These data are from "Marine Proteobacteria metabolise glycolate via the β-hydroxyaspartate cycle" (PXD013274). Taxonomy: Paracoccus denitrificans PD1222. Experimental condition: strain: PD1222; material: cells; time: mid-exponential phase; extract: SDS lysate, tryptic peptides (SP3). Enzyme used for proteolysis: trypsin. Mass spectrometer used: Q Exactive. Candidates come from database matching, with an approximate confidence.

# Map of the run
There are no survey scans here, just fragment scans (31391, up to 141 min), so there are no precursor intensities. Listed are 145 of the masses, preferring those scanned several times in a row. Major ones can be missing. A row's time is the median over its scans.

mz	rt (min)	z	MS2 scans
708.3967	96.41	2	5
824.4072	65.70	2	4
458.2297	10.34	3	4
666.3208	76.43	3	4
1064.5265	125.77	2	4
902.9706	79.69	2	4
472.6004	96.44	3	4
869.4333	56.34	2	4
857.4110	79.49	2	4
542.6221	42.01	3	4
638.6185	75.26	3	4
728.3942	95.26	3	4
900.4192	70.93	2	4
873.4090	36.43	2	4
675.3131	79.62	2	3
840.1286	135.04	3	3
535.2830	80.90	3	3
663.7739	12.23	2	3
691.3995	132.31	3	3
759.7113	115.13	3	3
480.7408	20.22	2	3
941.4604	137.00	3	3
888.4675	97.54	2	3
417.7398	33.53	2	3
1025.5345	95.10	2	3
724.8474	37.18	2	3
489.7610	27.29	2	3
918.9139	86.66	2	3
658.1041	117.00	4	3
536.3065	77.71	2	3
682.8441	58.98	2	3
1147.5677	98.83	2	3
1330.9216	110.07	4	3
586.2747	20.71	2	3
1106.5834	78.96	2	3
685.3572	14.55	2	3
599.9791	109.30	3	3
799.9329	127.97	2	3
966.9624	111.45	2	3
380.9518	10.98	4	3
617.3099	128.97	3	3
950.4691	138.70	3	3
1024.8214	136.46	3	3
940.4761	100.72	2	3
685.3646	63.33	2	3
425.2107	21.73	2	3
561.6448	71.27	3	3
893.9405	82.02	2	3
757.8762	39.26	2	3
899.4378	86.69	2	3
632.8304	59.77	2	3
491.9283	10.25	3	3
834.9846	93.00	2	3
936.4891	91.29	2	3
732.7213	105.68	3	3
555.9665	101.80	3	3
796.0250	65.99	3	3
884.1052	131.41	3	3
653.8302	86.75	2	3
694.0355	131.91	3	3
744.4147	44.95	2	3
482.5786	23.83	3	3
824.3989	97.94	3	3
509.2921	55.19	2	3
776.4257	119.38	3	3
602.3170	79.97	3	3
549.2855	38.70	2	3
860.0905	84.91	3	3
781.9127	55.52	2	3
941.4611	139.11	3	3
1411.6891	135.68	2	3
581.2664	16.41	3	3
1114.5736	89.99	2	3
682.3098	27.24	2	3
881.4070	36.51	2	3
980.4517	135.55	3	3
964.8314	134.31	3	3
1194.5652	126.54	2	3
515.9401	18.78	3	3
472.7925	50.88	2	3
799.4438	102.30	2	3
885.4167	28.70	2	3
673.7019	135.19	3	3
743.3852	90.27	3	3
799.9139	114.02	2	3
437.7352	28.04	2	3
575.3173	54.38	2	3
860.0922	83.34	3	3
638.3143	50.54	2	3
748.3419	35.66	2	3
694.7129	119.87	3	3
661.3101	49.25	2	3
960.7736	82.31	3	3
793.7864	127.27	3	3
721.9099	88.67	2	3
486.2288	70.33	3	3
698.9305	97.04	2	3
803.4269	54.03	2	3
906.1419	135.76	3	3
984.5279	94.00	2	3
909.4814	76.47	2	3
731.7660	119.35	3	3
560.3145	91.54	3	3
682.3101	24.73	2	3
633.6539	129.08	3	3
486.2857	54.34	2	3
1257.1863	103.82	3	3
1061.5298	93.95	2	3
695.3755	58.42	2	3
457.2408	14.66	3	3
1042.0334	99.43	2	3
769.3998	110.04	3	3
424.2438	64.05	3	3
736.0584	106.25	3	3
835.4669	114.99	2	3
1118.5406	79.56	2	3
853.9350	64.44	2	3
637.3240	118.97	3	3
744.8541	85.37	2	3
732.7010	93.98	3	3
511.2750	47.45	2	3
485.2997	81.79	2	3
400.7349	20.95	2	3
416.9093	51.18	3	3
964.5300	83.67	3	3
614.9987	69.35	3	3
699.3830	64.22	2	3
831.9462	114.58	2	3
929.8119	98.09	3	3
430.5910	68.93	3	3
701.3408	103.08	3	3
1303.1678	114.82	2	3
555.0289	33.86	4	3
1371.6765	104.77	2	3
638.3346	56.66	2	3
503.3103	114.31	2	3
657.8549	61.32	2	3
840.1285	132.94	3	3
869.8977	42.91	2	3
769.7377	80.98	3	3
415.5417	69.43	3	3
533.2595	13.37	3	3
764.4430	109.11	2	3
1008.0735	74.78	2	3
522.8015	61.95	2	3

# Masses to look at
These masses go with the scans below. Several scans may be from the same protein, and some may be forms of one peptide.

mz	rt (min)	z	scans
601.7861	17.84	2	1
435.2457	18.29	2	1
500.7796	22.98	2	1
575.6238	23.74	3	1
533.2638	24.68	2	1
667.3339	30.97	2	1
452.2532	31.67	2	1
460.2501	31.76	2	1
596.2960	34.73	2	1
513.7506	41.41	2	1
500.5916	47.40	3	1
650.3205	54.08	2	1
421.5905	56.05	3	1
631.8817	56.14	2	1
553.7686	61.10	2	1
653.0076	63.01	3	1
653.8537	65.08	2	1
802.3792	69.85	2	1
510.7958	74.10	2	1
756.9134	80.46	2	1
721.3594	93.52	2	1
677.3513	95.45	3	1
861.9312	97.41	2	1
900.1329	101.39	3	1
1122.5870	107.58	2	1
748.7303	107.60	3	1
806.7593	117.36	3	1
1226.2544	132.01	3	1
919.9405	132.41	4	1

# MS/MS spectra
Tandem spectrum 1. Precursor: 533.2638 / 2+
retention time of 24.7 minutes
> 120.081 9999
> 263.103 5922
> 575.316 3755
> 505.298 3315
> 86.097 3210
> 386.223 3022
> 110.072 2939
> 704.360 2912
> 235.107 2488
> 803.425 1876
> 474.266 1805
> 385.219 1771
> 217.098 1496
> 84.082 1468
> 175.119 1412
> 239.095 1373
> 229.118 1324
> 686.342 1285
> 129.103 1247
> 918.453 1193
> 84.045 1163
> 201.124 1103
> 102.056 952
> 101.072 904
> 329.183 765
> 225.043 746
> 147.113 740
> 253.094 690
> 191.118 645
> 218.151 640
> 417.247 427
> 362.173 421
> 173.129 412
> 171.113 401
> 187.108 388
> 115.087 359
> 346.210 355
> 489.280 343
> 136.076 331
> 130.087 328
Fragment assignments: 147.113: y1 +K, 218.151: y2 +A, 346.210: y3 +Q, 417.247: y4 +A, 474.266: y5 +G, 575.316: y6 +T, 704.360: y7 +E, 803.425: y8 +V, 918.453: y9 +D, 263.103: b2 +FD, 362.173: b3 +V, 129.103: y1-18, 130.087: y1-17, 201.124: y2-17, 329.183: y3-17, 686.342: y7-18, 235.107: a2, 229.118: internal VE, 84.045: imm(E-18), 84.082: imm(K-17), 101.072: imm(Q), 102.056: imm(E), 120.081: imm(F)
Shortlist: {"FDVETGAQAK": "near certain"}
Source protein: 1-deoxy-D-xylulose-5-phosphate synthase (dxs, A1AZ20)

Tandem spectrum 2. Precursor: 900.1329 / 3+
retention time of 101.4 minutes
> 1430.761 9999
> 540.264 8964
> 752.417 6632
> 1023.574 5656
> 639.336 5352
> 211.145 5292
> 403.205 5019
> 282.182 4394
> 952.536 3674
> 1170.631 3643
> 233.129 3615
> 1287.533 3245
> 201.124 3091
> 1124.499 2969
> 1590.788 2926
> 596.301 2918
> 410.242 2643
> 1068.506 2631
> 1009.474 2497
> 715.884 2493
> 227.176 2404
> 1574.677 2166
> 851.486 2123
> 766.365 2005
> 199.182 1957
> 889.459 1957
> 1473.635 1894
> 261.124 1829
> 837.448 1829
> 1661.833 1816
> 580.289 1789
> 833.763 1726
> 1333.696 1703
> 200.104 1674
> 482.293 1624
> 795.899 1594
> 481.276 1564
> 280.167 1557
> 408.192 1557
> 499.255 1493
Fragment assignments: 403.205: y4, 540.264: y5 +H, 639.336: y6 +V, 752.417: y7 +L, 851.486: y8 +V, 952.536: y9 +T, 1023.574: y10 +A, 1170.631: y11 +F, 1333.696: y12 +Y, 1430.761: y13 +P, 715.884: y13(2+), 1590.788: y14 +C[Carbamidomethyl], 795.899: y14(2+), 1661.833: y15 +A, 201.124: b2 +VT, 482.293: b5 +PLA, 280.167: b3-18, 200.104: internal AQ, 211.145: internal PL, 233.129: internal PY-28, 261.124: internal PY, 282.182: internal PLA, 408.192: internal PYF, 410.242: internal PLAQ, 481.276: internal PLAQA, 596.301: internal PLAQAD
Shortlist: {"VTPLAQADLQAC[Carbamidomethyl]PYFATVLVHGNGR": "near certain"}
Source protein: Precorrin-2 C20-methyltransferase (Pden_2535, A1B528)

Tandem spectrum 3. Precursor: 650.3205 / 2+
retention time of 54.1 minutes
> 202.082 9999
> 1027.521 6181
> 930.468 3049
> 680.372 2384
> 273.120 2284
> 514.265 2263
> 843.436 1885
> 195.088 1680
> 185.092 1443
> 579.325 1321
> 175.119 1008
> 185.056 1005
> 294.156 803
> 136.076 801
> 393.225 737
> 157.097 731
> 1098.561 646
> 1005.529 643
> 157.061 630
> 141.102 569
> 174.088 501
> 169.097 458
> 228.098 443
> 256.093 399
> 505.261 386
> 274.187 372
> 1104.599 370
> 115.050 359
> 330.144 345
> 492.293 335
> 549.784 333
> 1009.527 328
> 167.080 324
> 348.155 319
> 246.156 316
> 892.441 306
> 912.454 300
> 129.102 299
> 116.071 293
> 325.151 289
Fragment assignments: 175.119: y1 +R, 246.156: y2 +A, 393.225: y3 +F, 492.293: y4 +V, 579.325: y5 +S, 680.372: y6 +T, 843.436: y7 +Y, 930.468: y8 +S, 1027.521: y9 +P, 514.265: y9(2+), 1098.561: y10 +A, 549.784: y10(2+), 202.082: b2 +SN, 273.120: b3 +A, 912.454: y8-18, 505.261: y9-18(2+), 185.056: b2-17, 256.093: b3-17, 174.088: a2, 141.102: internal AP-28, 157.097: internal PS-28, 167.080: internal PS-18, 169.097: internal AP, 185.092: internal PS, 330.144: internal PSY-18, 348.155: internal PSY, 136.076: imm(Y)
Shortlist: {"SNAPSYTSVFAR": "near certain"}
Source protein: 1-deoxy-D-xylulose-5-phosphate synthase (dxs, A1AZ20)

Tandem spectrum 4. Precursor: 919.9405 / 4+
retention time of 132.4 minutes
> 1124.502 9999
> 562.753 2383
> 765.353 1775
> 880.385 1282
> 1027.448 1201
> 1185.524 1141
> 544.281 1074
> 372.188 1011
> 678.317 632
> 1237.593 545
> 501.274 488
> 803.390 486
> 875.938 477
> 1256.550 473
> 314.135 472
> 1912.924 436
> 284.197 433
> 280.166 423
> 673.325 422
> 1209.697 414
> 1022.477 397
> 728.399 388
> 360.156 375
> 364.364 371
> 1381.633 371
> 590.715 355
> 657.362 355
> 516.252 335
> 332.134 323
Fragment assignments: 678.317: y5, 765.353: y6 +S, 880.385: y7 +D, 1027.448: y8 +F, 1124.502: y9 +P, 562.753: y9(2+), 1237.593: y10 +I, 284.197: b3 +IVA, 544.281: b5 +EM, 657.362: b6 +L, 728.399: b7 +A, 1912.924: b17, 314.135: internal SPE, 360.156: internal PFD
Shortlist: {"IVAEMLAPDVIEHAMEYPVTTEIPFDSPEYNR": "very likely"}
Source protein: Precorrin-2 C20-methyltransferase (Pden_2535, A1B528)

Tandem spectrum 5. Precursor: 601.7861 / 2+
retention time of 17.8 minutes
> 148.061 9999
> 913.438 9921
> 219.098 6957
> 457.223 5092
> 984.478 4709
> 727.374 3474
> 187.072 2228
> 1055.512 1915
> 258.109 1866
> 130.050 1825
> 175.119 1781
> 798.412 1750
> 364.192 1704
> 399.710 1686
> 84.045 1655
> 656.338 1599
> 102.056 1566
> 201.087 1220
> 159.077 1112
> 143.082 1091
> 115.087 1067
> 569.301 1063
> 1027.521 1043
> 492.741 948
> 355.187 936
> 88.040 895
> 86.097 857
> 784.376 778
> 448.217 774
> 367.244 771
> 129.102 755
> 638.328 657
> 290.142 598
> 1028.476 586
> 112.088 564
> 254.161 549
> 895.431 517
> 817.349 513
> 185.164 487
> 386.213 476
Fragment assignments: 148.061: y1 +E, 219.098: y2 +A, 254.161: b2 +RP, 367.244: b3 +L, 569.301: b5 +SD, 656.338: b6 +S, 727.374: b7 +A, 364.192: b7(2+), 798.412: b8 +A, 399.710: b8(2+), 913.438: b9 +D, 457.223: b9(2+), 984.478: b10 +A, 492.741: b10(2+), 1055.512: b11 +A, 130.050: y1-18, 201.087: y2-18, 638.328: b6-18, 355.187: b7-18(2+), 895.431: b9-18, 448.217: b9-18(2+), 1027.521: a11, 115.087: internal AA-28, 143.082: internal AA, 159.077: internal SA, 187.072: internal AD, 258.109: internal AAD, 84.045: imm(E-18), 86.097: imm(L/I), 88.040: imm(D), 102.056: imm(E), 112.088: imm(R-17)
Shortlist: {"RPLSDSAADAAE": "near certain"}
Source protein: Precorrin-2 C20-methyltransferase (Pden_2535, A1B528)

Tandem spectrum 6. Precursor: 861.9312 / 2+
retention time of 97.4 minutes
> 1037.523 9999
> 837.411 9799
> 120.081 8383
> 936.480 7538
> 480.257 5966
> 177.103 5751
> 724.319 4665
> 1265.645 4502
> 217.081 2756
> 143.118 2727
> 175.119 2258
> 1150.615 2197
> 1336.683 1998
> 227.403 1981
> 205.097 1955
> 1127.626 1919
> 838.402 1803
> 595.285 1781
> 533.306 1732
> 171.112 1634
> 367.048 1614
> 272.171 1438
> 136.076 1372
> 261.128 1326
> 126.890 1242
Fragment assignments: 175.119: y1 +R, 480.257: y4 +TGF, 595.285: y5 +D, 724.319: y6 +E, 837.411: y7 +L, 936.480: y8 +V, 1037.523: y9 +T, 1150.615: y10 +L, 1265.645: y11 +D, 1336.683: y12 +A, 171.112: b2 +GL, 143.118: a2, 177.103: internal GF-28, 205.097: internal GF, 217.081: internal SE, 120.081: imm(F)
Shortlist: {"GLSEADLTVLEDTGFR": "near certain"}
Source protein: Peptidase S8 and S53, subtilisin, kexin, sedolisin (Pden_4557, A1BAS6)

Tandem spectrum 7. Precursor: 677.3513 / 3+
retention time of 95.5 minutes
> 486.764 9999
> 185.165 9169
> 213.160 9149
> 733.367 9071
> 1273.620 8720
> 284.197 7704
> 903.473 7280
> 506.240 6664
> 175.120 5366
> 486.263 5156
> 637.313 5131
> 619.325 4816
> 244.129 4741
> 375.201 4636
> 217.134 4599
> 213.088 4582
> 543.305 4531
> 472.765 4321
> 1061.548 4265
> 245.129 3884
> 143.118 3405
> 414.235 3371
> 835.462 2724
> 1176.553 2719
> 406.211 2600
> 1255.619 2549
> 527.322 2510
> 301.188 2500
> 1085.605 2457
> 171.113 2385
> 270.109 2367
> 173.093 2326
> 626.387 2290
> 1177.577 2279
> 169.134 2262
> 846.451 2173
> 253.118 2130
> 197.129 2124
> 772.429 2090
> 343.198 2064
Fragment assignments: 175.120: y1 +R, 375.201: y3 +AE, 506.240: y4 +M, 619.325: y5 +L, 733.367: y6 +N, 846.451: y7 +L, 903.473: y8 +G, 1061.548: y10 +GT, 1273.620: y12 +PD, 637.313: y12(2+), 213.160: b2 +IV, 284.197: b3 +A, 626.387: b7, 1255.619: y12-18, 185.165: a2, 143.118: internal VA-28, 171.113: internal VA, 173.093: internal TA, 213.088: internal PD, 244.129: internal TAA, 270.109: internal PDG, 343.198: internal AVTA
Shortlist: {"IVAVTAAMPDGTGLNLMAER": "near certain"}
Source protein: 1-deoxy-D-xylulose-5-phosphate synthase (dxs, A1AZ20)

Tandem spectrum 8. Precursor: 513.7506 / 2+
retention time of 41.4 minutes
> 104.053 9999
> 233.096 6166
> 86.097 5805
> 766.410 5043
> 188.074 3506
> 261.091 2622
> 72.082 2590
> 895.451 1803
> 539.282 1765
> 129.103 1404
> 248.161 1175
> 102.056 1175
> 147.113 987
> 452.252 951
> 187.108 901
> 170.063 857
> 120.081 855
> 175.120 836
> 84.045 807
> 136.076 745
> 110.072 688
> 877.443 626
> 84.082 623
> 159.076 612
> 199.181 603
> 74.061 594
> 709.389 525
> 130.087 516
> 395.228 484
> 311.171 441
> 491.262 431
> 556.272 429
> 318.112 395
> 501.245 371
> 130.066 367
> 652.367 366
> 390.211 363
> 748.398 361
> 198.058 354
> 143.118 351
Fragment assignments: 147.113: y1 +K, 248.161: y2 +T, 395.228: y3 +F, 452.252: y4 +G, 539.282: y5 +S, 652.367: y6 +L, 709.389: y7 +G, 766.410: y8 +G, 895.451: y9 +E, 261.091: b2 +ME, 318.112: b3 +G, 129.103: y1-18, 130.087: y1-17, 748.398: y8-18, 877.443: y9-18, 233.096: a2, 74.061: imm(T), 84.045: imm(E-18), 84.082: imm(K-17), 86.097: imm(L/I), 102.056: imm(E), 104.053: imm(M), 120.081: imm(F)
Shortlist: {"MEGGLSGFTK": "near certain"}
Source protein: 1-deoxy-D-xylulose-5-phosphate synthase (dxs, A1AZ20)

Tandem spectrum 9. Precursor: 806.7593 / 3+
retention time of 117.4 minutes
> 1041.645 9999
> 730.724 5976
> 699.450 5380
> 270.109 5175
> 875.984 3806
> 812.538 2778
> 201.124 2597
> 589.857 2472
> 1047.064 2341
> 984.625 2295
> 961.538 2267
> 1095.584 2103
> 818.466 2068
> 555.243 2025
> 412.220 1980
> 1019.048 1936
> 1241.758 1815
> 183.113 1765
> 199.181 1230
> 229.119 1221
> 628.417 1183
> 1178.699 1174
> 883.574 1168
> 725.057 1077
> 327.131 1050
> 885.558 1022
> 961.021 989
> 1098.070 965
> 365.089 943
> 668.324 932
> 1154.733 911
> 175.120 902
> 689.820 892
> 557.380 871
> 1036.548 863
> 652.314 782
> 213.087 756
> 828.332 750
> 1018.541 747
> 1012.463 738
Fragment assignments: 175.120: y1 +R, 557.380: y5, 628.417: y6 +A, 699.450: y7 +A, 812.538: y8 +I, 883.574: y9 +A, 984.625: y10 +T, 1041.645: y11 +G, 1178.699: y12 +H, 589.857: y12(2+), 818.466: y17(2+), 875.984: y18(2+) +D, 1018.541: y21(2+) +DGL, 1047.064: y22(2+) +G, 1095.584: y23(2+) +P, 730.724: y23(3+), 229.119: b2 +LD, 555.243: b6, 668.324: b7 +L, 201.124: a2, 213.087: internal DP, 270.109: internal DPG, 327.131: internal PGDG
Shortlist: {"LDPGDGLDASDALHGTAIAALLVGR": "near certain"}
Source protein: Peptidase S8 and S53, subtilisin, kexin, sedolisin (Pden_4557, A1BAS6)

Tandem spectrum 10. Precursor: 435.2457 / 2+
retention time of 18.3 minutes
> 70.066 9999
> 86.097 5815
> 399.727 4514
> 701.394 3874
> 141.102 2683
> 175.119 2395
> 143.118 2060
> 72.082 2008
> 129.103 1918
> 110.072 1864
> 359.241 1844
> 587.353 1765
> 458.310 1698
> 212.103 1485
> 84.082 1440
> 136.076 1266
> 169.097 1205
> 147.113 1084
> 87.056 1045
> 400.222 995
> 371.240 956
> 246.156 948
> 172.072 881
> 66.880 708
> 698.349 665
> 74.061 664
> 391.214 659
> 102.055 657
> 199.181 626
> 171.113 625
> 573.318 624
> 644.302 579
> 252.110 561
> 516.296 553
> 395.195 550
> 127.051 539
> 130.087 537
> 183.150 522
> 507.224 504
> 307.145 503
Fragment assignments: 175.119: y1 +R, 246.156: y2 +A, 359.241: y3 +I, 458.310: y4 +V, 587.353: y5 +E, 701.394: y6 +N, 399.727: y7(2+) +P, 169.097: b2 +AP, 391.214: y7-17(2+), 141.102: a2, 212.103: internal PN, 70.066: imm(P), 72.082: imm(V), 86.097: imm(L/I), 87.056: imm(N), 102.055: imm(E)
Shortlist: {"APNEVIAR": "near certain"}
Source protein: Peptidase S8 and S53, subtilisin, kexin, sedolisin (Pden_4557, A1BAS6)

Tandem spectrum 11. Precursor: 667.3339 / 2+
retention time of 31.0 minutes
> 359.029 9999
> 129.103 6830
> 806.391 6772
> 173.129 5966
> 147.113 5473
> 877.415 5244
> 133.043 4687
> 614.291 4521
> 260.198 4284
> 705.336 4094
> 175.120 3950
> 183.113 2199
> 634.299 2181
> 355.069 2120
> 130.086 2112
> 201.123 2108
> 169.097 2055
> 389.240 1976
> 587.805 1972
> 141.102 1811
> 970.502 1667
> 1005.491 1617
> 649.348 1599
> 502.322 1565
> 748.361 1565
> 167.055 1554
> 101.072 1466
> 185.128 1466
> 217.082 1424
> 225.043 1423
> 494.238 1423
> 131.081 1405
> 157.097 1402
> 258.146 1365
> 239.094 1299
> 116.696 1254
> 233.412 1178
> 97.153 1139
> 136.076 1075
Fragment assignments: 175.120: y1 +R, 634.299: y6, 705.336: y7 +A, 806.391: y8 +T, 877.415: y9 +A, 1005.491: y10 +Q, 201.123: b2 +LS, 494.238: y10-18(2+), 183.113: b2-18, 173.129: a2, 101.072: imm(Q)
Shortlist: {"LSAGQATAAGEAMR": "very likely"}
Source protein: Amino acid ABC transporter membrane protein 1, PAAT family (Pden_3704, A1B8C7)

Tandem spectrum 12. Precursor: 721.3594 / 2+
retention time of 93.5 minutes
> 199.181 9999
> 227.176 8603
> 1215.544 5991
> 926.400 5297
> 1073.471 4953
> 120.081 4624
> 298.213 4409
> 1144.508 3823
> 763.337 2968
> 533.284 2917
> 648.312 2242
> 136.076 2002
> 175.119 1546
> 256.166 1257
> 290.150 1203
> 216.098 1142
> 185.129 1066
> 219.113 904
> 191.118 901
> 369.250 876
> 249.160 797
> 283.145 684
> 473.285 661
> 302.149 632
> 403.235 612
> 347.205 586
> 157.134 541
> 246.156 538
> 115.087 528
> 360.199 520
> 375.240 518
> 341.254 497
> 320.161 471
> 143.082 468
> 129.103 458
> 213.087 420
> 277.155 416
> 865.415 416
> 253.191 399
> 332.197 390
Fragment assignments: 175.119: y1 +R, 246.156: y2 +A, 347.205: y3 +T, 533.284: y4 +W, 648.312: y5 +D, 763.337: y6 +D, 926.400: y7 +Y, 1073.471: y8 +F, 1144.508: y9 +A, 1215.544: y10 +A, 227.176: b2 +LL, 298.213: b3 +A, 369.250: b4 +A, 199.181: a2, 341.254: a4, 115.087: internal AA-28, 143.082: internal AA, 157.134: internal LA-28, 185.129: internal LA, 191.118: internal AF-28, 219.113: internal AF, 256.166: internal LAA, 290.150: internal AAF, 403.235: internal LAAF, 120.081: imm(F), 136.076: imm(Y)
Shortlist: {"LLAAFYDDWTAR": "near certain"}
Source protein: Precorrin-2 C20-methyltransferase (Pden_2535, A1B528)

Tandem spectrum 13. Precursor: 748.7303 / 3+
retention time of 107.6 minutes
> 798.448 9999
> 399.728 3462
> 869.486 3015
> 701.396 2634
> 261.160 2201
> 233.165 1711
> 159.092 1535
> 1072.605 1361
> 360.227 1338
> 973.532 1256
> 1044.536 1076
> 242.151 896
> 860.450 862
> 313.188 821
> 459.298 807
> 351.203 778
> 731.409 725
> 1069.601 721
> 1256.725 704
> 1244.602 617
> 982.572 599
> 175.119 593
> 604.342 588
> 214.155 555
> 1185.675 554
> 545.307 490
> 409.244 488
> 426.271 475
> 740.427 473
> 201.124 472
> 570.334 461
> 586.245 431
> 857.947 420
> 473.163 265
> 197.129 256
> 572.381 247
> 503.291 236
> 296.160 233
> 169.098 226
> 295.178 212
Fragment assignments: 175.119: y1 +R, 503.291: y5, 604.342: y6 +T, 701.396: y7 +P, 351.203: y7(2+), 798.448: y8 +P, 399.728: y8(2+), 869.486: y9 +A, 982.572: y10 +I, 1069.601: y11 +S, 261.160: b2 +LF, 360.227: b3 +V, 459.298: b4 +V, 572.381: b5 +L, 1044.536: b9, 1244.602: b11-18, 233.165: a2, 169.098: internal AP, 201.124: internal SI, 242.151: internal GAL, 296.160: internal PPT, 426.271: internal VVLN, 473.163: internal NDNE
Shortlist: {"LFVVLNDNEMSIAPPTGALSR": "near certain"}
Source protein: 1-deoxy-D-xylulose-5-phosphate synthase (dxs, A1AZ20)

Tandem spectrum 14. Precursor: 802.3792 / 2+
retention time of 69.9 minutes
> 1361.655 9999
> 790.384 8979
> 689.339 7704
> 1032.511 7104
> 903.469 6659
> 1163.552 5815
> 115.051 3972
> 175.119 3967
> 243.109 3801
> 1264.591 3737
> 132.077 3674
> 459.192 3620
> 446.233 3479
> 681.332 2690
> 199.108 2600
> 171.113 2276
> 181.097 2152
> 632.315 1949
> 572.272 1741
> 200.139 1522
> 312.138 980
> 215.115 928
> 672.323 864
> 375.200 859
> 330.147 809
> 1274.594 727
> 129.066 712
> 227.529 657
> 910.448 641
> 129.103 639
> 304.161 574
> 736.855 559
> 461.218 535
Fragment assignments: 175.119: y1 +R, 304.161: y2 +E, 375.200: y3 +A, 446.233: y4 +A, 632.315: y5 +W, 689.339: y6 +G, 790.384: y7 +T, 903.469: y8 +L, 1032.511: y9 +E, 1163.552: y10 +M, 1264.591: y11 +T, 1361.655: y12 +P, 681.332: y12(2+), 115.051: b2 +GG, 243.109: b3 +Q, 215.115: a3, 171.113: internal PT-28, 181.097: internal PT-18, 199.108: internal PT, 312.138: internal PTM-18, 330.147: internal PTM, 459.192: internal PTME, 572.272: internal PTMEL
Shortlist: {"GGQPTMELTGWAAER": "near certain"}
Source protein: Holo-[acyl-carrier-protein] synthase (acpS, A1AZ41)

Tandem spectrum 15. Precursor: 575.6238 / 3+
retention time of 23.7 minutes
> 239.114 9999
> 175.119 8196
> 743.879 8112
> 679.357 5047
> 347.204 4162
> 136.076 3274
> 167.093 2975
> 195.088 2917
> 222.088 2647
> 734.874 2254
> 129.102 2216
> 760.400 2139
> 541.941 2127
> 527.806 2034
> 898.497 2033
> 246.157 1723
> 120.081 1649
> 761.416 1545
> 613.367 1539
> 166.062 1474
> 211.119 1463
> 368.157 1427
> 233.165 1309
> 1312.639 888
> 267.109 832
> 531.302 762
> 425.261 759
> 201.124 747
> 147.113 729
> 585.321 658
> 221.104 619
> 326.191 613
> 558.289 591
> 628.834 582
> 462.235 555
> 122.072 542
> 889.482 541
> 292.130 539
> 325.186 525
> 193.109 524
Fragment assignments: 175.119: y1 +R, 613.367: y5, 898.497: y8 +PST, 527.806: y9(2+) +R, 585.321: y10(2+) +D, 628.834: y11(2+) +S, 679.357: y12(2+) +T, 743.879: y13(2+) +E, 541.941: y14(3+) +H, 239.114: b2 +TH, 368.157: b3 +E, 734.874: y13-18(2+), 221.104: b2-18, 211.119: a2, 267.109: internal HE
Shortlist: {"THETSDRPSTPILDR": "near certain"}
Source protein: 1-deoxy-D-xylulose-5-phosphate synthase (dxs, A1AZ20)

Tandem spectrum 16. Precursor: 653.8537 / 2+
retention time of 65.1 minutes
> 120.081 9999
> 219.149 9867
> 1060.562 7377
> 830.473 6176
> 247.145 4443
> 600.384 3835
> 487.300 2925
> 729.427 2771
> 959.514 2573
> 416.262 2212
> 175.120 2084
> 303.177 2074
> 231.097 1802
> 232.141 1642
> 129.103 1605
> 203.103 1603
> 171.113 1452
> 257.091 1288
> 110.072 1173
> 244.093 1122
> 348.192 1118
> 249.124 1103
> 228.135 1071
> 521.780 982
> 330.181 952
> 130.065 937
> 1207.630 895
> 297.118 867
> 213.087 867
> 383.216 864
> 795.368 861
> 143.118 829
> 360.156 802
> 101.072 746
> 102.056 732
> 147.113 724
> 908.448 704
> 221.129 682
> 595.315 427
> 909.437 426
Fragment assignments: 175.120: y1 +R, 232.141: y2 +G, 303.177: y3 +A, 416.262: y4 +L, 487.300: y5 +A, 600.384: y6 +L, 729.427: y7 +E, 830.473: y8 +T, 959.514: y9 +E, 1060.562: y10 +T, 1207.630: y11 +F, 247.145: b2 +VF, 348.192: b3 +T, 521.780: y10-18(2+), 595.315: y11-18(2+), 330.181: b3-18, 219.149: a2, 203.103: internal TE-28, 213.087: internal TE-18, 221.129: internal FT-28, 231.097: internal TE, 249.124: internal FT, 102.056: imm(E), 120.081: imm(F)
Shortlist: {"VFTETELALAGR": "near certain"}
Source protein: Holo-[acyl-carrier-protein] synthase (acpS, A1AZ41)

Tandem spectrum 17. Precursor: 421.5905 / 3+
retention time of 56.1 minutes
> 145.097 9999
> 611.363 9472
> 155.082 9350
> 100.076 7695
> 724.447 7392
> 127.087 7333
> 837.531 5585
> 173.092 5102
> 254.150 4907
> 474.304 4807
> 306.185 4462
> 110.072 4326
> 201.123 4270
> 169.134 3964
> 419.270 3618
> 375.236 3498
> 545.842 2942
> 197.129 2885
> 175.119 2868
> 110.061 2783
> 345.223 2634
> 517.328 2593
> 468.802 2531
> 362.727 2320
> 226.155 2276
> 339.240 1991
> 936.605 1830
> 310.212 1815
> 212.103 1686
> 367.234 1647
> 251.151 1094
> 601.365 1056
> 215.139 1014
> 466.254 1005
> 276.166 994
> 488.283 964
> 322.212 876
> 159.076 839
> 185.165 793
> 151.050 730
Fragment assignments: 175.119: y1 +R, 276.166: y2 +T, 375.236: y3 +V, 474.304: y4 +V, 611.363: y5 +H, 306.185: y5(2+), 724.447: y6 +L, 362.727: y6(2+), 837.531: y7 +L, 419.270: y7(2+), 936.605: y8 +V, 468.802: y8(2+), 517.328: y9(2+) +P, 345.223: y9(3+), 545.842: y10(2+) +G, 173.092: b2 +AT, 155.082: b2-18, 212.103: b3-18, 145.097: a2, 159.076: internal TG, 169.134: internal PV-28, 197.129: internal PV, 201.123: internal VT, 251.151: internal LH, 254.150: internal GPV, 310.212: internal PVL, 367.234: internal GPVL, 110.072: imm(H)
Shortlist: {"ATGPVLLHVVTR": "near certain"}
Source protein: 1-deoxy-D-xylulose-5-phosphate synthase (dxs, A1AZ20)

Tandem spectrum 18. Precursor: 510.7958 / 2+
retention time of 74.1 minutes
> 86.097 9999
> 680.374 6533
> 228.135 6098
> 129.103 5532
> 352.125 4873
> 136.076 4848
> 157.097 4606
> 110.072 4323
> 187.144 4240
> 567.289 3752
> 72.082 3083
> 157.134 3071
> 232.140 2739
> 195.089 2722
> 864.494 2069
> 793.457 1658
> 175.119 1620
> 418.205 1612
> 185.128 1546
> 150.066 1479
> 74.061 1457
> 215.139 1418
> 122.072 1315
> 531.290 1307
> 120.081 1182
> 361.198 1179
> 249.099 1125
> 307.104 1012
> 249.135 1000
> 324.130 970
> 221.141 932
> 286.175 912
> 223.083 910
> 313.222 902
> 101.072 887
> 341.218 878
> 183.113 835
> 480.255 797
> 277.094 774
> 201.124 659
Fragment assignments: 175.119: y1 +R, 480.255: y4 +FGT, 567.289: y5 +S, 680.374: y6 +L, 793.457: y7 +I, 864.494: y8 +A, 157.097: b2 +GV, 228.135: b3 +A, 341.218: b4 +I, 129.103: a2, 313.222: a4, 157.134: internal AI-28, 183.113: internal LS-18, 185.128: internal AI, 201.124: internal LS, 72.082: imm(V), 74.061: imm(T), 86.097: imm(L/I), 120.081: imm(F)
Shortlist: {"GVAILSFGTR": "near certain"}
Source protein: 1-deoxy-D-xylulose-5-phosphate synthase (dxs, A1AZ20)

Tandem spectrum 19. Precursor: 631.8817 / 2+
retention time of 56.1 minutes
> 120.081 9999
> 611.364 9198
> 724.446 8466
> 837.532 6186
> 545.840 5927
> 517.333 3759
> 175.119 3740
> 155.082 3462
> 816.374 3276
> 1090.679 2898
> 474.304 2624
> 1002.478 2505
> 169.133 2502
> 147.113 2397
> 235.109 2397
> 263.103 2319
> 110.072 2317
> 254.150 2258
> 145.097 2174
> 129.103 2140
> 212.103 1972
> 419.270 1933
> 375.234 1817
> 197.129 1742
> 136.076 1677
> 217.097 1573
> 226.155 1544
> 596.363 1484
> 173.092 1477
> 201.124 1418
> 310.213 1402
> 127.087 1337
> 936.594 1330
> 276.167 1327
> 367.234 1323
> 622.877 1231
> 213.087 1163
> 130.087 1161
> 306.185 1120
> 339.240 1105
The same neutral mass as scan 17, in a different charge state and at about the same time. Shared peaks include that scan's y4, y5, y6, y7, y7(2+), y8, y9(2+) and y10(2+).
Fragment assignments: 175.119: y1 +R, 276.167: y2 +T, 375.234: y3 +V, 474.304: y4 +V, 611.364: y5 +H, 724.446: y6 +L, 837.532: y7 +L, 419.270: y7(2+), 936.594: y8 +V, 517.333: y9(2+) +P, 1090.679: y10 +G, 545.840: y10(2+), 596.363: y11(2+) +T, 173.092: b2 +AT, 155.082: b2-18, 212.103: b3-18, 145.097: a2, 622.877: precursor-18(2+), 169.133: internal PV-28, 197.129: internal PV, 201.124: internal VT, 254.150: internal GPV, 310.213: internal PVL, 367.234: internal GPVL, 110.072: imm(H)
Shortlist: {"ATGPVLLHVVTR": "near certain"}
Source protein: 1-deoxy-D-xylulose-5-phosphate synthase (dxs, A1AZ20)

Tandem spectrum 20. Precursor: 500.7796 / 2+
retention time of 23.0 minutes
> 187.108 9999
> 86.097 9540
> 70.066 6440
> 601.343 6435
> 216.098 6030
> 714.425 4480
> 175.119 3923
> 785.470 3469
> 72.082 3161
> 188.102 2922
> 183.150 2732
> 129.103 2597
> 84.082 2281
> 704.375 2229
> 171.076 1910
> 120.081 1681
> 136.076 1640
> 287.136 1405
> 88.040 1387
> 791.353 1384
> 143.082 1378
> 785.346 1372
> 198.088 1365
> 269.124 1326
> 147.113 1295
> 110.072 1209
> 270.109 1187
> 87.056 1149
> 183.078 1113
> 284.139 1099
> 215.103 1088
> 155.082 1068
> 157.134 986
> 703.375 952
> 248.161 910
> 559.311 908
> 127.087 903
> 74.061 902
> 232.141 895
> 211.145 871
Fragment assignments: 175.119: y1 +R, 601.343: y5, 714.425: y6 +L, 785.470: y7 +A, 216.098: b2 +NT, 287.136: b3 +A, 198.088: b2-18, 269.124: b3-18, 270.109: b3-17, 87.056: a1, 188.102: a2, 74.061: imm(T), 86.097: imm(L/I)
Shortlist: {"NTALGQQIR": "near certain"}
Source protein: Peptidase S8 and S53, subtilisin, kexin, sedolisin (Pden_4557, A1BAS6)

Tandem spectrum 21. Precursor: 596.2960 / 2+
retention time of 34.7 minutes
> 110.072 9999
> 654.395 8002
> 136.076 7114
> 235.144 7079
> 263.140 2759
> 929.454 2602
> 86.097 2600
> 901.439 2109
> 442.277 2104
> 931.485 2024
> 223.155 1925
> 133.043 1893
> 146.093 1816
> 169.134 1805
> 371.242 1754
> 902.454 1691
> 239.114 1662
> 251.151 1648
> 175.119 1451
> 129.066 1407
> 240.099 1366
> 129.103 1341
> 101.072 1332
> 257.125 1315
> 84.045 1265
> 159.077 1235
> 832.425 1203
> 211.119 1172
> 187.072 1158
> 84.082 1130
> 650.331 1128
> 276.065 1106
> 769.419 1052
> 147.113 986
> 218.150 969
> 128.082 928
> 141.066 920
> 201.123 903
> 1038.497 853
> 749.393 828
Fragment assignments: 175.119: y1 +R, 371.242: y3 +PV, 654.395: y6 +PSV, 769.419: y7 +D, 929.454: y8 +C[Carbamidomethyl], 263.140: b2 +VY, 235.144: a2, 133.043: imm(C(cam)), 136.076: imm(Y)
Shortlist: {"VYC[Carbamidomethyl]DPSVPVR": "near certain"}
Source protein: Amino acid ABC transporter membrane protein 1, PAAT family (Pden_3704, A1B8C7)

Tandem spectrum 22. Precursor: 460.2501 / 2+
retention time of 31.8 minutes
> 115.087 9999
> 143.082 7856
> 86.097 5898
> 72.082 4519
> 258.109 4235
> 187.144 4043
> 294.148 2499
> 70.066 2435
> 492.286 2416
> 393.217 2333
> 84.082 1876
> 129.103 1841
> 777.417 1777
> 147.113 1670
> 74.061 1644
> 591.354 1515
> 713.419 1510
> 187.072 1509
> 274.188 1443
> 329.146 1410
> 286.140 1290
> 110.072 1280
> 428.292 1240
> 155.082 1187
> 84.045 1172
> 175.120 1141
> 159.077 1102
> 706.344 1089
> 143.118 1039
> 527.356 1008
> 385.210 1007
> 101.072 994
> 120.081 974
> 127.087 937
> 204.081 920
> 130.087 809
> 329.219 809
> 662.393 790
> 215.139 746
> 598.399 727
Fragment assignments: 147.113: y1 +K, 294.148: y2 +M[Oxidation], 393.217: y3 +V, 492.286: y4 +V, 591.354: y5 +V, 662.393: y6 +A, 777.417: y7 +D, 143.082: b2 +AA, 258.109: b3 +D, 329.146: b4 +A, 129.103: y1-18, 130.087: y1-17, 329.219: y3-64, 527.356: y5-64, 713.419: y7-64, 115.087: a2, 159.077: internal AD-28, 187.072: internal AD, 286.140: internal DAV, 385.210: internal DAVV, 72.082: imm(V), 84.082: imm(K-17)
Shortlist: {"AADAVVVM[Oxidation]K": "near certain"}
Source protein: Precorrin-2 C20-methyltransferase (Pden_2535, A1B528)

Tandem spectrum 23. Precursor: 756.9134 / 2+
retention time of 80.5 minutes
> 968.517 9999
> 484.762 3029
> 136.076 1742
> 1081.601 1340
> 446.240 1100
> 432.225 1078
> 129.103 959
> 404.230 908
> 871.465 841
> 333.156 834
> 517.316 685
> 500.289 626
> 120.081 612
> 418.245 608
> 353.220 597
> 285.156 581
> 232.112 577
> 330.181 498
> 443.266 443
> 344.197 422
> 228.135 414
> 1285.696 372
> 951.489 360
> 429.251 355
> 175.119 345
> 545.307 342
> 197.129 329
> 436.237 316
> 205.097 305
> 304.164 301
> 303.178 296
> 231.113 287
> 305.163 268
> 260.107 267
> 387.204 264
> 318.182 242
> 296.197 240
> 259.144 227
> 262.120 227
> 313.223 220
Fragment assignments: 175.119: y1 +R, 303.178: y3 +GA, 871.465: y8, 436.237: y8(2+), 968.517: y9 +P, 484.762: y9(2+), 1285.696: y12 +GFL, 228.135: b3 +GAV, 285.156: b4 +G, 432.225: b5 +F, 545.307: b6 +L, 1081.601: b11, 951.489: y9-17, 404.230: a5, 517.316: a6, 205.097: internal GF, 304.164: internal VGF, 318.182: internal GFL, 120.081: imm(F)
Shortlist: {"GAVGFLPPTLQEGAR": "near certain"}
Source protein: 1-deoxy-D-xylulose-5-phosphate synthase (dxs, A1AZ20)

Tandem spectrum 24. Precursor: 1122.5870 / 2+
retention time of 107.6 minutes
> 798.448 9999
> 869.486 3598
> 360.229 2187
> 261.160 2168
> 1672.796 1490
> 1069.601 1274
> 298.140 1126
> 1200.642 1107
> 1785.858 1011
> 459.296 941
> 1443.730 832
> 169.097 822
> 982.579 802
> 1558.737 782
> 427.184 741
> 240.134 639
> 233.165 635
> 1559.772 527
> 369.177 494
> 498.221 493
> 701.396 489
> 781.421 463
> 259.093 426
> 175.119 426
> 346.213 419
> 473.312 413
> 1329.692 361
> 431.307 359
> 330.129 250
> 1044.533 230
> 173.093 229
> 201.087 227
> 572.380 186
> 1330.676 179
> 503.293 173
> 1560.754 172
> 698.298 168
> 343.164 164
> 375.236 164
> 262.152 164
The same neutral mass as scan 13, at another charge and at about the same time. The peaks in common include scan 13's b9, y1, y5, y7, y8, y9, y10 and y11.
Fragment assignments: 175.119: y1 +R, 262.152: y2 +S, 375.236: y3 +L, 503.293: y5 +GA, 701.396: y7 +PT, 798.448: y8 +P, 869.486: y9 +A, 982.579: y10 +I, 1069.601: y11 +S, 1200.642: y12 +M, 1329.692: y13 +E, 1443.730: y14 +N, 1558.737: y15 +D, 1672.796: y16 +N, 261.160: b2 +LF, 360.229: b3 +V, 459.296: b4 +V, 572.380: b5 +L, 1044.533: b9, 781.421: y8-17, 233.165: a2, 169.097: internal AP, 343.164: internal LND, 346.213: internal FVV
Shortlist: {"LFVVLNDNEMSIAPPTGALSR": "near certain"}
Source protein: 1-deoxy-D-xylulose-5-phosphate synthase (dxs, A1AZ20)

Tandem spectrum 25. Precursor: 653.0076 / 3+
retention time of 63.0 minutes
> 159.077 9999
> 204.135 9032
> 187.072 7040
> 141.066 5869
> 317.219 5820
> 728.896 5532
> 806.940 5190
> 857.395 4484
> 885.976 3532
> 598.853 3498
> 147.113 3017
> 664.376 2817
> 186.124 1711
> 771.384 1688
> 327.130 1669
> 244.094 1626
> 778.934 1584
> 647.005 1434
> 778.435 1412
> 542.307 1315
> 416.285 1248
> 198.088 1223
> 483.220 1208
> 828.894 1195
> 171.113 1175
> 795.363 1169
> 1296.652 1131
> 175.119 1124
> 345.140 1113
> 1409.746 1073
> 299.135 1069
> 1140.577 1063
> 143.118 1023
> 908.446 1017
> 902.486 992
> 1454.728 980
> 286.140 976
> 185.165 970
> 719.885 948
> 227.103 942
Fragment assignments: 147.113: y1 +K, 204.135: y2 +G, 317.219: y3 +I, 416.285: y4 +V, 598.853: y11(2+), 664.376: y12(2+) +M, 728.896: y13(2+) +E, 778.435: y14(2+) +V, 806.940: y15(2+) +G, 885.976: y17(2+) +GT, 187.072: b2 +GE, 244.094: b3 +G, 345.140: b4 +T, 186.124: y2-18, 719.885: y13-18(2+), 327.130: b4-18, 483.220: b6-18, 159.077: a2, 647.005: precursor-18(3+), 143.118: internal IG-28, 171.113: internal IG, 227.103: internal PE, 286.140: internal GVE, 778.934: y14(2+) iso1
Shortlist: {"GEGTGVEMPERGEVLVIGK": "near certain"}
Source protein: 1-deoxy-D-xylulose-5-phosphate synthase (dxs, A1AZ20)

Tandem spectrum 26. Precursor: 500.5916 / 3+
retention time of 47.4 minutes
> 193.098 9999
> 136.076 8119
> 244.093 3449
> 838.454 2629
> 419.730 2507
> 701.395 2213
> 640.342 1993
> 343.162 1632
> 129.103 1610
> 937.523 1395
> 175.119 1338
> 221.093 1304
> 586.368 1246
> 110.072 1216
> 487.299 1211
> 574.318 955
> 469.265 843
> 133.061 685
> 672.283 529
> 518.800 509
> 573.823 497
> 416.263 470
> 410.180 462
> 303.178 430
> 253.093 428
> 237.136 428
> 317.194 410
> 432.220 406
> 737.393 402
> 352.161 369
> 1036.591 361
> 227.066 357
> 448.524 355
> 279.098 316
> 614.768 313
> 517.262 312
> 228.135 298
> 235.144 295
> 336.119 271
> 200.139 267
Fragment assignments: 175.119: y1 +R, 303.178: y2 +Q, 416.263: y3 +I, 487.299: y4 +A, 586.368: y5 +V, 701.395: y6 +D, 838.454: y7 +H, 419.730: y7(2+), 937.523: y8 +V, 469.265: y8(2+), 1036.591: y9 +V, 518.800: y9(2+), 640.342: y11(2+) +DQ, 221.093: b2 +GY, 336.119: b3 +D, 573.823: y10-18(2+), 574.318: y10-17(2+), 193.098: a2, 200.139: internal QV-28, 228.135: internal QV, 237.136: internal VH, 244.093: internal DQ, 253.093: internal HD, 279.098: internal YD, 343.162: internal DQV, 352.161: internal VHD, 110.072: imm(H), 136.076: imm(Y)
Shortlist: {"GYDQVVHDVAIQR": "near certain"}
Source protein: 1-deoxy-D-xylulose-5-phosphate synthase (dxs, A1AZ20)

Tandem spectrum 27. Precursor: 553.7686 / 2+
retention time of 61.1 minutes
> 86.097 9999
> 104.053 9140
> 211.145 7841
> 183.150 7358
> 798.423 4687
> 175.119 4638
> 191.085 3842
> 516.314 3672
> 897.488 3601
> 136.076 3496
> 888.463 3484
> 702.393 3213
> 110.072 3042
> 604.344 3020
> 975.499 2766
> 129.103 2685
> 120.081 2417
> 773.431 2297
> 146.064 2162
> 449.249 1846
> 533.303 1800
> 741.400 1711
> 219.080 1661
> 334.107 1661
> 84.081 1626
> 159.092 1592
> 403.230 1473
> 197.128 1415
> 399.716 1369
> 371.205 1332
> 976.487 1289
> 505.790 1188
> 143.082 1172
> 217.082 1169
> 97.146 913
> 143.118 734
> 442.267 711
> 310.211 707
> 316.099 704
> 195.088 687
Fragment assignments: 175.119: y1 +R, 403.230: y3 +VE, 516.314: y4 +L, 702.393: y5 +W, 773.431: y6 +A, 888.463: y7 +D, 975.499: y8 +S, 219.080: b2 +MS, 334.107: b3 +D, 316.099: b3-18, 191.085: a2, 371.205: internal AWL, 86.097: imm(L/I), 104.053: imm(M), 159.092: imm(W)
Shortlist: {"MSDAWLVER": "near certain"}
Source protein: Precorrin-2 C20-methyltransferase (Pden_2535, A1B528)

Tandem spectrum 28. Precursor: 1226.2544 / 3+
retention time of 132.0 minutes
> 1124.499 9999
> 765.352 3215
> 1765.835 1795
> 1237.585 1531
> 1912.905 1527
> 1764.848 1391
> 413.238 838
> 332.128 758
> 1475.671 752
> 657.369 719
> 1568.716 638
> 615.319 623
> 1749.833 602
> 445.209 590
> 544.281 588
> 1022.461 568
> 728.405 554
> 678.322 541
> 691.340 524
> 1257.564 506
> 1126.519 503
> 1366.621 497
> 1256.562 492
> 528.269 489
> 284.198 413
The same neutral mass as scan 4, at another charge and at about the same time. Recurring here: scan 4's b5, b6, b7, b17, y5, y6, y9 and y10.
Fragment assignments: 678.322: y5, 765.352: y6 +S, 1124.499: y9 +PFD, 1237.585: y10 +I, 1366.621: y11 +E, 1568.716: y13 +TT, 1764.848: y15 +PV, 284.198: b3 +IVA, 413.238: b4 +E, 544.281: b5 +M, 657.369: b6 +L, 728.405: b7 +A, 1749.833: b16, 1912.905: b17 +Y, 332.128: internal AEM, 445.209: internal AEML, 528.269: internal PVTTE, 691.340: internal PDVIEH
Shortlist: {"IVAEMLAPDVIEHAMEYPVTTEIPFDSPEYNR": "very likely"}
Source protein: Precorrin-2 C20-methyltransferase (Pden_2535, A1B528)

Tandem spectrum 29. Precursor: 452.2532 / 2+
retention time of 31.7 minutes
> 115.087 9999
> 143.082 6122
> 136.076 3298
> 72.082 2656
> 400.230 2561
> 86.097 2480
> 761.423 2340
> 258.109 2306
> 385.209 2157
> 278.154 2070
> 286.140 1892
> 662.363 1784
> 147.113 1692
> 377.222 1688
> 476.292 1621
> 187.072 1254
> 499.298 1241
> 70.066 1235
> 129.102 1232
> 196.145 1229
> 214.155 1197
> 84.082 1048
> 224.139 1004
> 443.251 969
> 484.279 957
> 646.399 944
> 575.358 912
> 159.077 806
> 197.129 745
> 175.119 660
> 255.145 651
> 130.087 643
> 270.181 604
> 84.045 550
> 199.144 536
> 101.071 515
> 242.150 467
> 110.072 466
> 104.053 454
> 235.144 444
Against scan 22, the neutral mass is about 15.99 Da lighter. Recurring here: scan 22's b2, b3 and y1. Shifted by that mass: that scan's y2 to 278.154, y3 to 377.222, y4 to 476.292, y5 to 575.358, y6 to 646.399.
Fragment assignments: 147.113: y1 +K, 278.154: y2 +M, 377.222: y3 +V, 476.292: y4 +V, 575.358: y5 +V, 646.399: y6 +A, 761.423: y7 +D, 143.082: b2 +AA, 258.109: b3 +D, 129.102: y1-18, 130.087: y1-17, 115.087: a2, 443.251: precursor-18(2+), 159.077: internal AD-28, 187.072: internal AD, 199.144: internal VV, 270.181: internal AVV, 286.140: internal DAV, 385.209: internal DAVV, 72.082: imm(V), 84.082: imm(K-17), 104.053: imm(M)
Shortlist: {"AADAVVVMK": "near certain"}
Source protein: Precorrin-2 C20-methyltransferase (Pden_2535, A1B528)

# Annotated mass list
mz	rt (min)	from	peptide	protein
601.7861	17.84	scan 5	RPLSDSAADAAE	Precorrin-2 C20-methyltransferase (A1B528)
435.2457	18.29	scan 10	APNEVIAR	Peptidase S8 and S53, subtilisin, kexin, sedolisin (A1BAS6)
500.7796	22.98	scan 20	NTALGQQIR	Peptidase S8 and S53, subtilisin, kexin, sedolisin (A1BAS6)
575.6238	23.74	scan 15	THETSDRPSTPILDR	dxs
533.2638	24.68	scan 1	FDVETGAQAK	dxs
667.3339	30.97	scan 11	LSAGQATAAGEAMR	Amino acid ABC transporter membrane protein 1, PAAT family (A1B8C7)
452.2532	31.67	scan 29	AADAVVVMK	Precorrin-2 C20-methyltransferase (A1B528)
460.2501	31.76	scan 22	AADAVVVM[Oxidation]K	Precorrin-2 C20-methyltransferase (A1B528)
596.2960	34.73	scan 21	VYC[Carbamidomethyl]DPSVPVR	Amino acid ABC transporter membrane protein 1, PAAT family (A1B8C7)
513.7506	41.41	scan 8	MEGGLSGFTK	dxs
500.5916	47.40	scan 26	GYDQVVHDVAIQR	dxs
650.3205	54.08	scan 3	SNAPSYTSVFAR	dxs
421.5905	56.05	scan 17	ATGPVLLHVVTR	dxs
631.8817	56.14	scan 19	ATGPVLLHVVTR	dxs
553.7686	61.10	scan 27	MSDAWLVER	Precorrin-2 C20-methyltransferase (A1B528)
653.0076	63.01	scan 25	GEGTGVEMPERGEVLVIGK	dxs
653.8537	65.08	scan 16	VFTETELALAGR	acpS
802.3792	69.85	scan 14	GGQPTMELTGWAAER	acpS
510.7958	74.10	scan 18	GVAILSFGTR	dxs
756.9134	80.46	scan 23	GAVGFLPPTLQEGAR	dxs
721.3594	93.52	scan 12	LLAAFYDDWTAR	Precorrin-2 C20-methyltransferase (A1B528)
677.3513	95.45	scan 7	IVAVTAAMPDGTGLNLMAER	dxs
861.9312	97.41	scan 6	GLSEADLTVLEDTGFR	Peptidase S8 and S53, subtilisin, kexin, sedolisin (A1BAS6)
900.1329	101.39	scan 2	VTPLAQADLQAC[Carbamidomethyl]PYFATVLVHGNGR	Precorrin-2 C20-methyltransferase (A1B528)
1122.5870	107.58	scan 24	LFVVLNDNEMSIAPPTGALSR	dxs
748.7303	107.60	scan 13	LFVVLNDNEMSIAPPTGALSR	dxs
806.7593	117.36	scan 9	LDPGDGLDASDALHGTAIAALLVGR	Peptidase S8 and S53, subtilisin, kexin, sedolisin (A1BAS6)
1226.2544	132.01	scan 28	IVAEMLAPDVIEHAMEYPVTTEIPFDSPEYNR	Precorrin-2 C20-methyltransferase (A1B528)
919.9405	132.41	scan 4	IVAEMLAPDVIEHAMEYPVTTEIPFDSPEYNR	Precorrin-2 C20-methyltransferase (A1B528)

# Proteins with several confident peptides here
- Scans 1, 3, 7, 8, 13, 15, 17, 18, 19, 23, 24, 25 and 26: 11 peptides of 1-deoxy-D-xylulose-5-phosphate synthase (dxs, A1AZ20). These scans cover residues 2-16, 103-112, 177-197, 217-231, 277-288, 309-318, 321-332, 344-363, 404-416, 484-502 and 511-520 of its 640 residues.
- Scans 2, 4, 5, 12, 22, 27, 28 and 29: 6 peptides of Precorrin-2 C20-methyltransferase (Pden_2535, A1B528). These scans cover residues 50-93, 175-183, 201-209 and 217-253 of its 253 residues.
- Scans 6, 9, 10 and 20: 4 peptides of Peptidase S8 and S53, subtilisin, kexin, sedolisin (Pden_4557, A1BAS6). These scans cover residues 66-89, 195-219 and 277-285 of its 421 residues.
- Scans 11 and 21: 2 peptides of Amino acid ABC transporter membrane protein 1, PAAT family (Pden_3704, A1B8C7). These scans cover residues 104-113 and 276-289 of its 293 residues.
- Scans 14 and 16: 2 peptides of Holo-[acyl-carrier-protein] synthase (acpS, A1AZ41). These scans cover residues 30-41 and 83-97 of its 139 residues.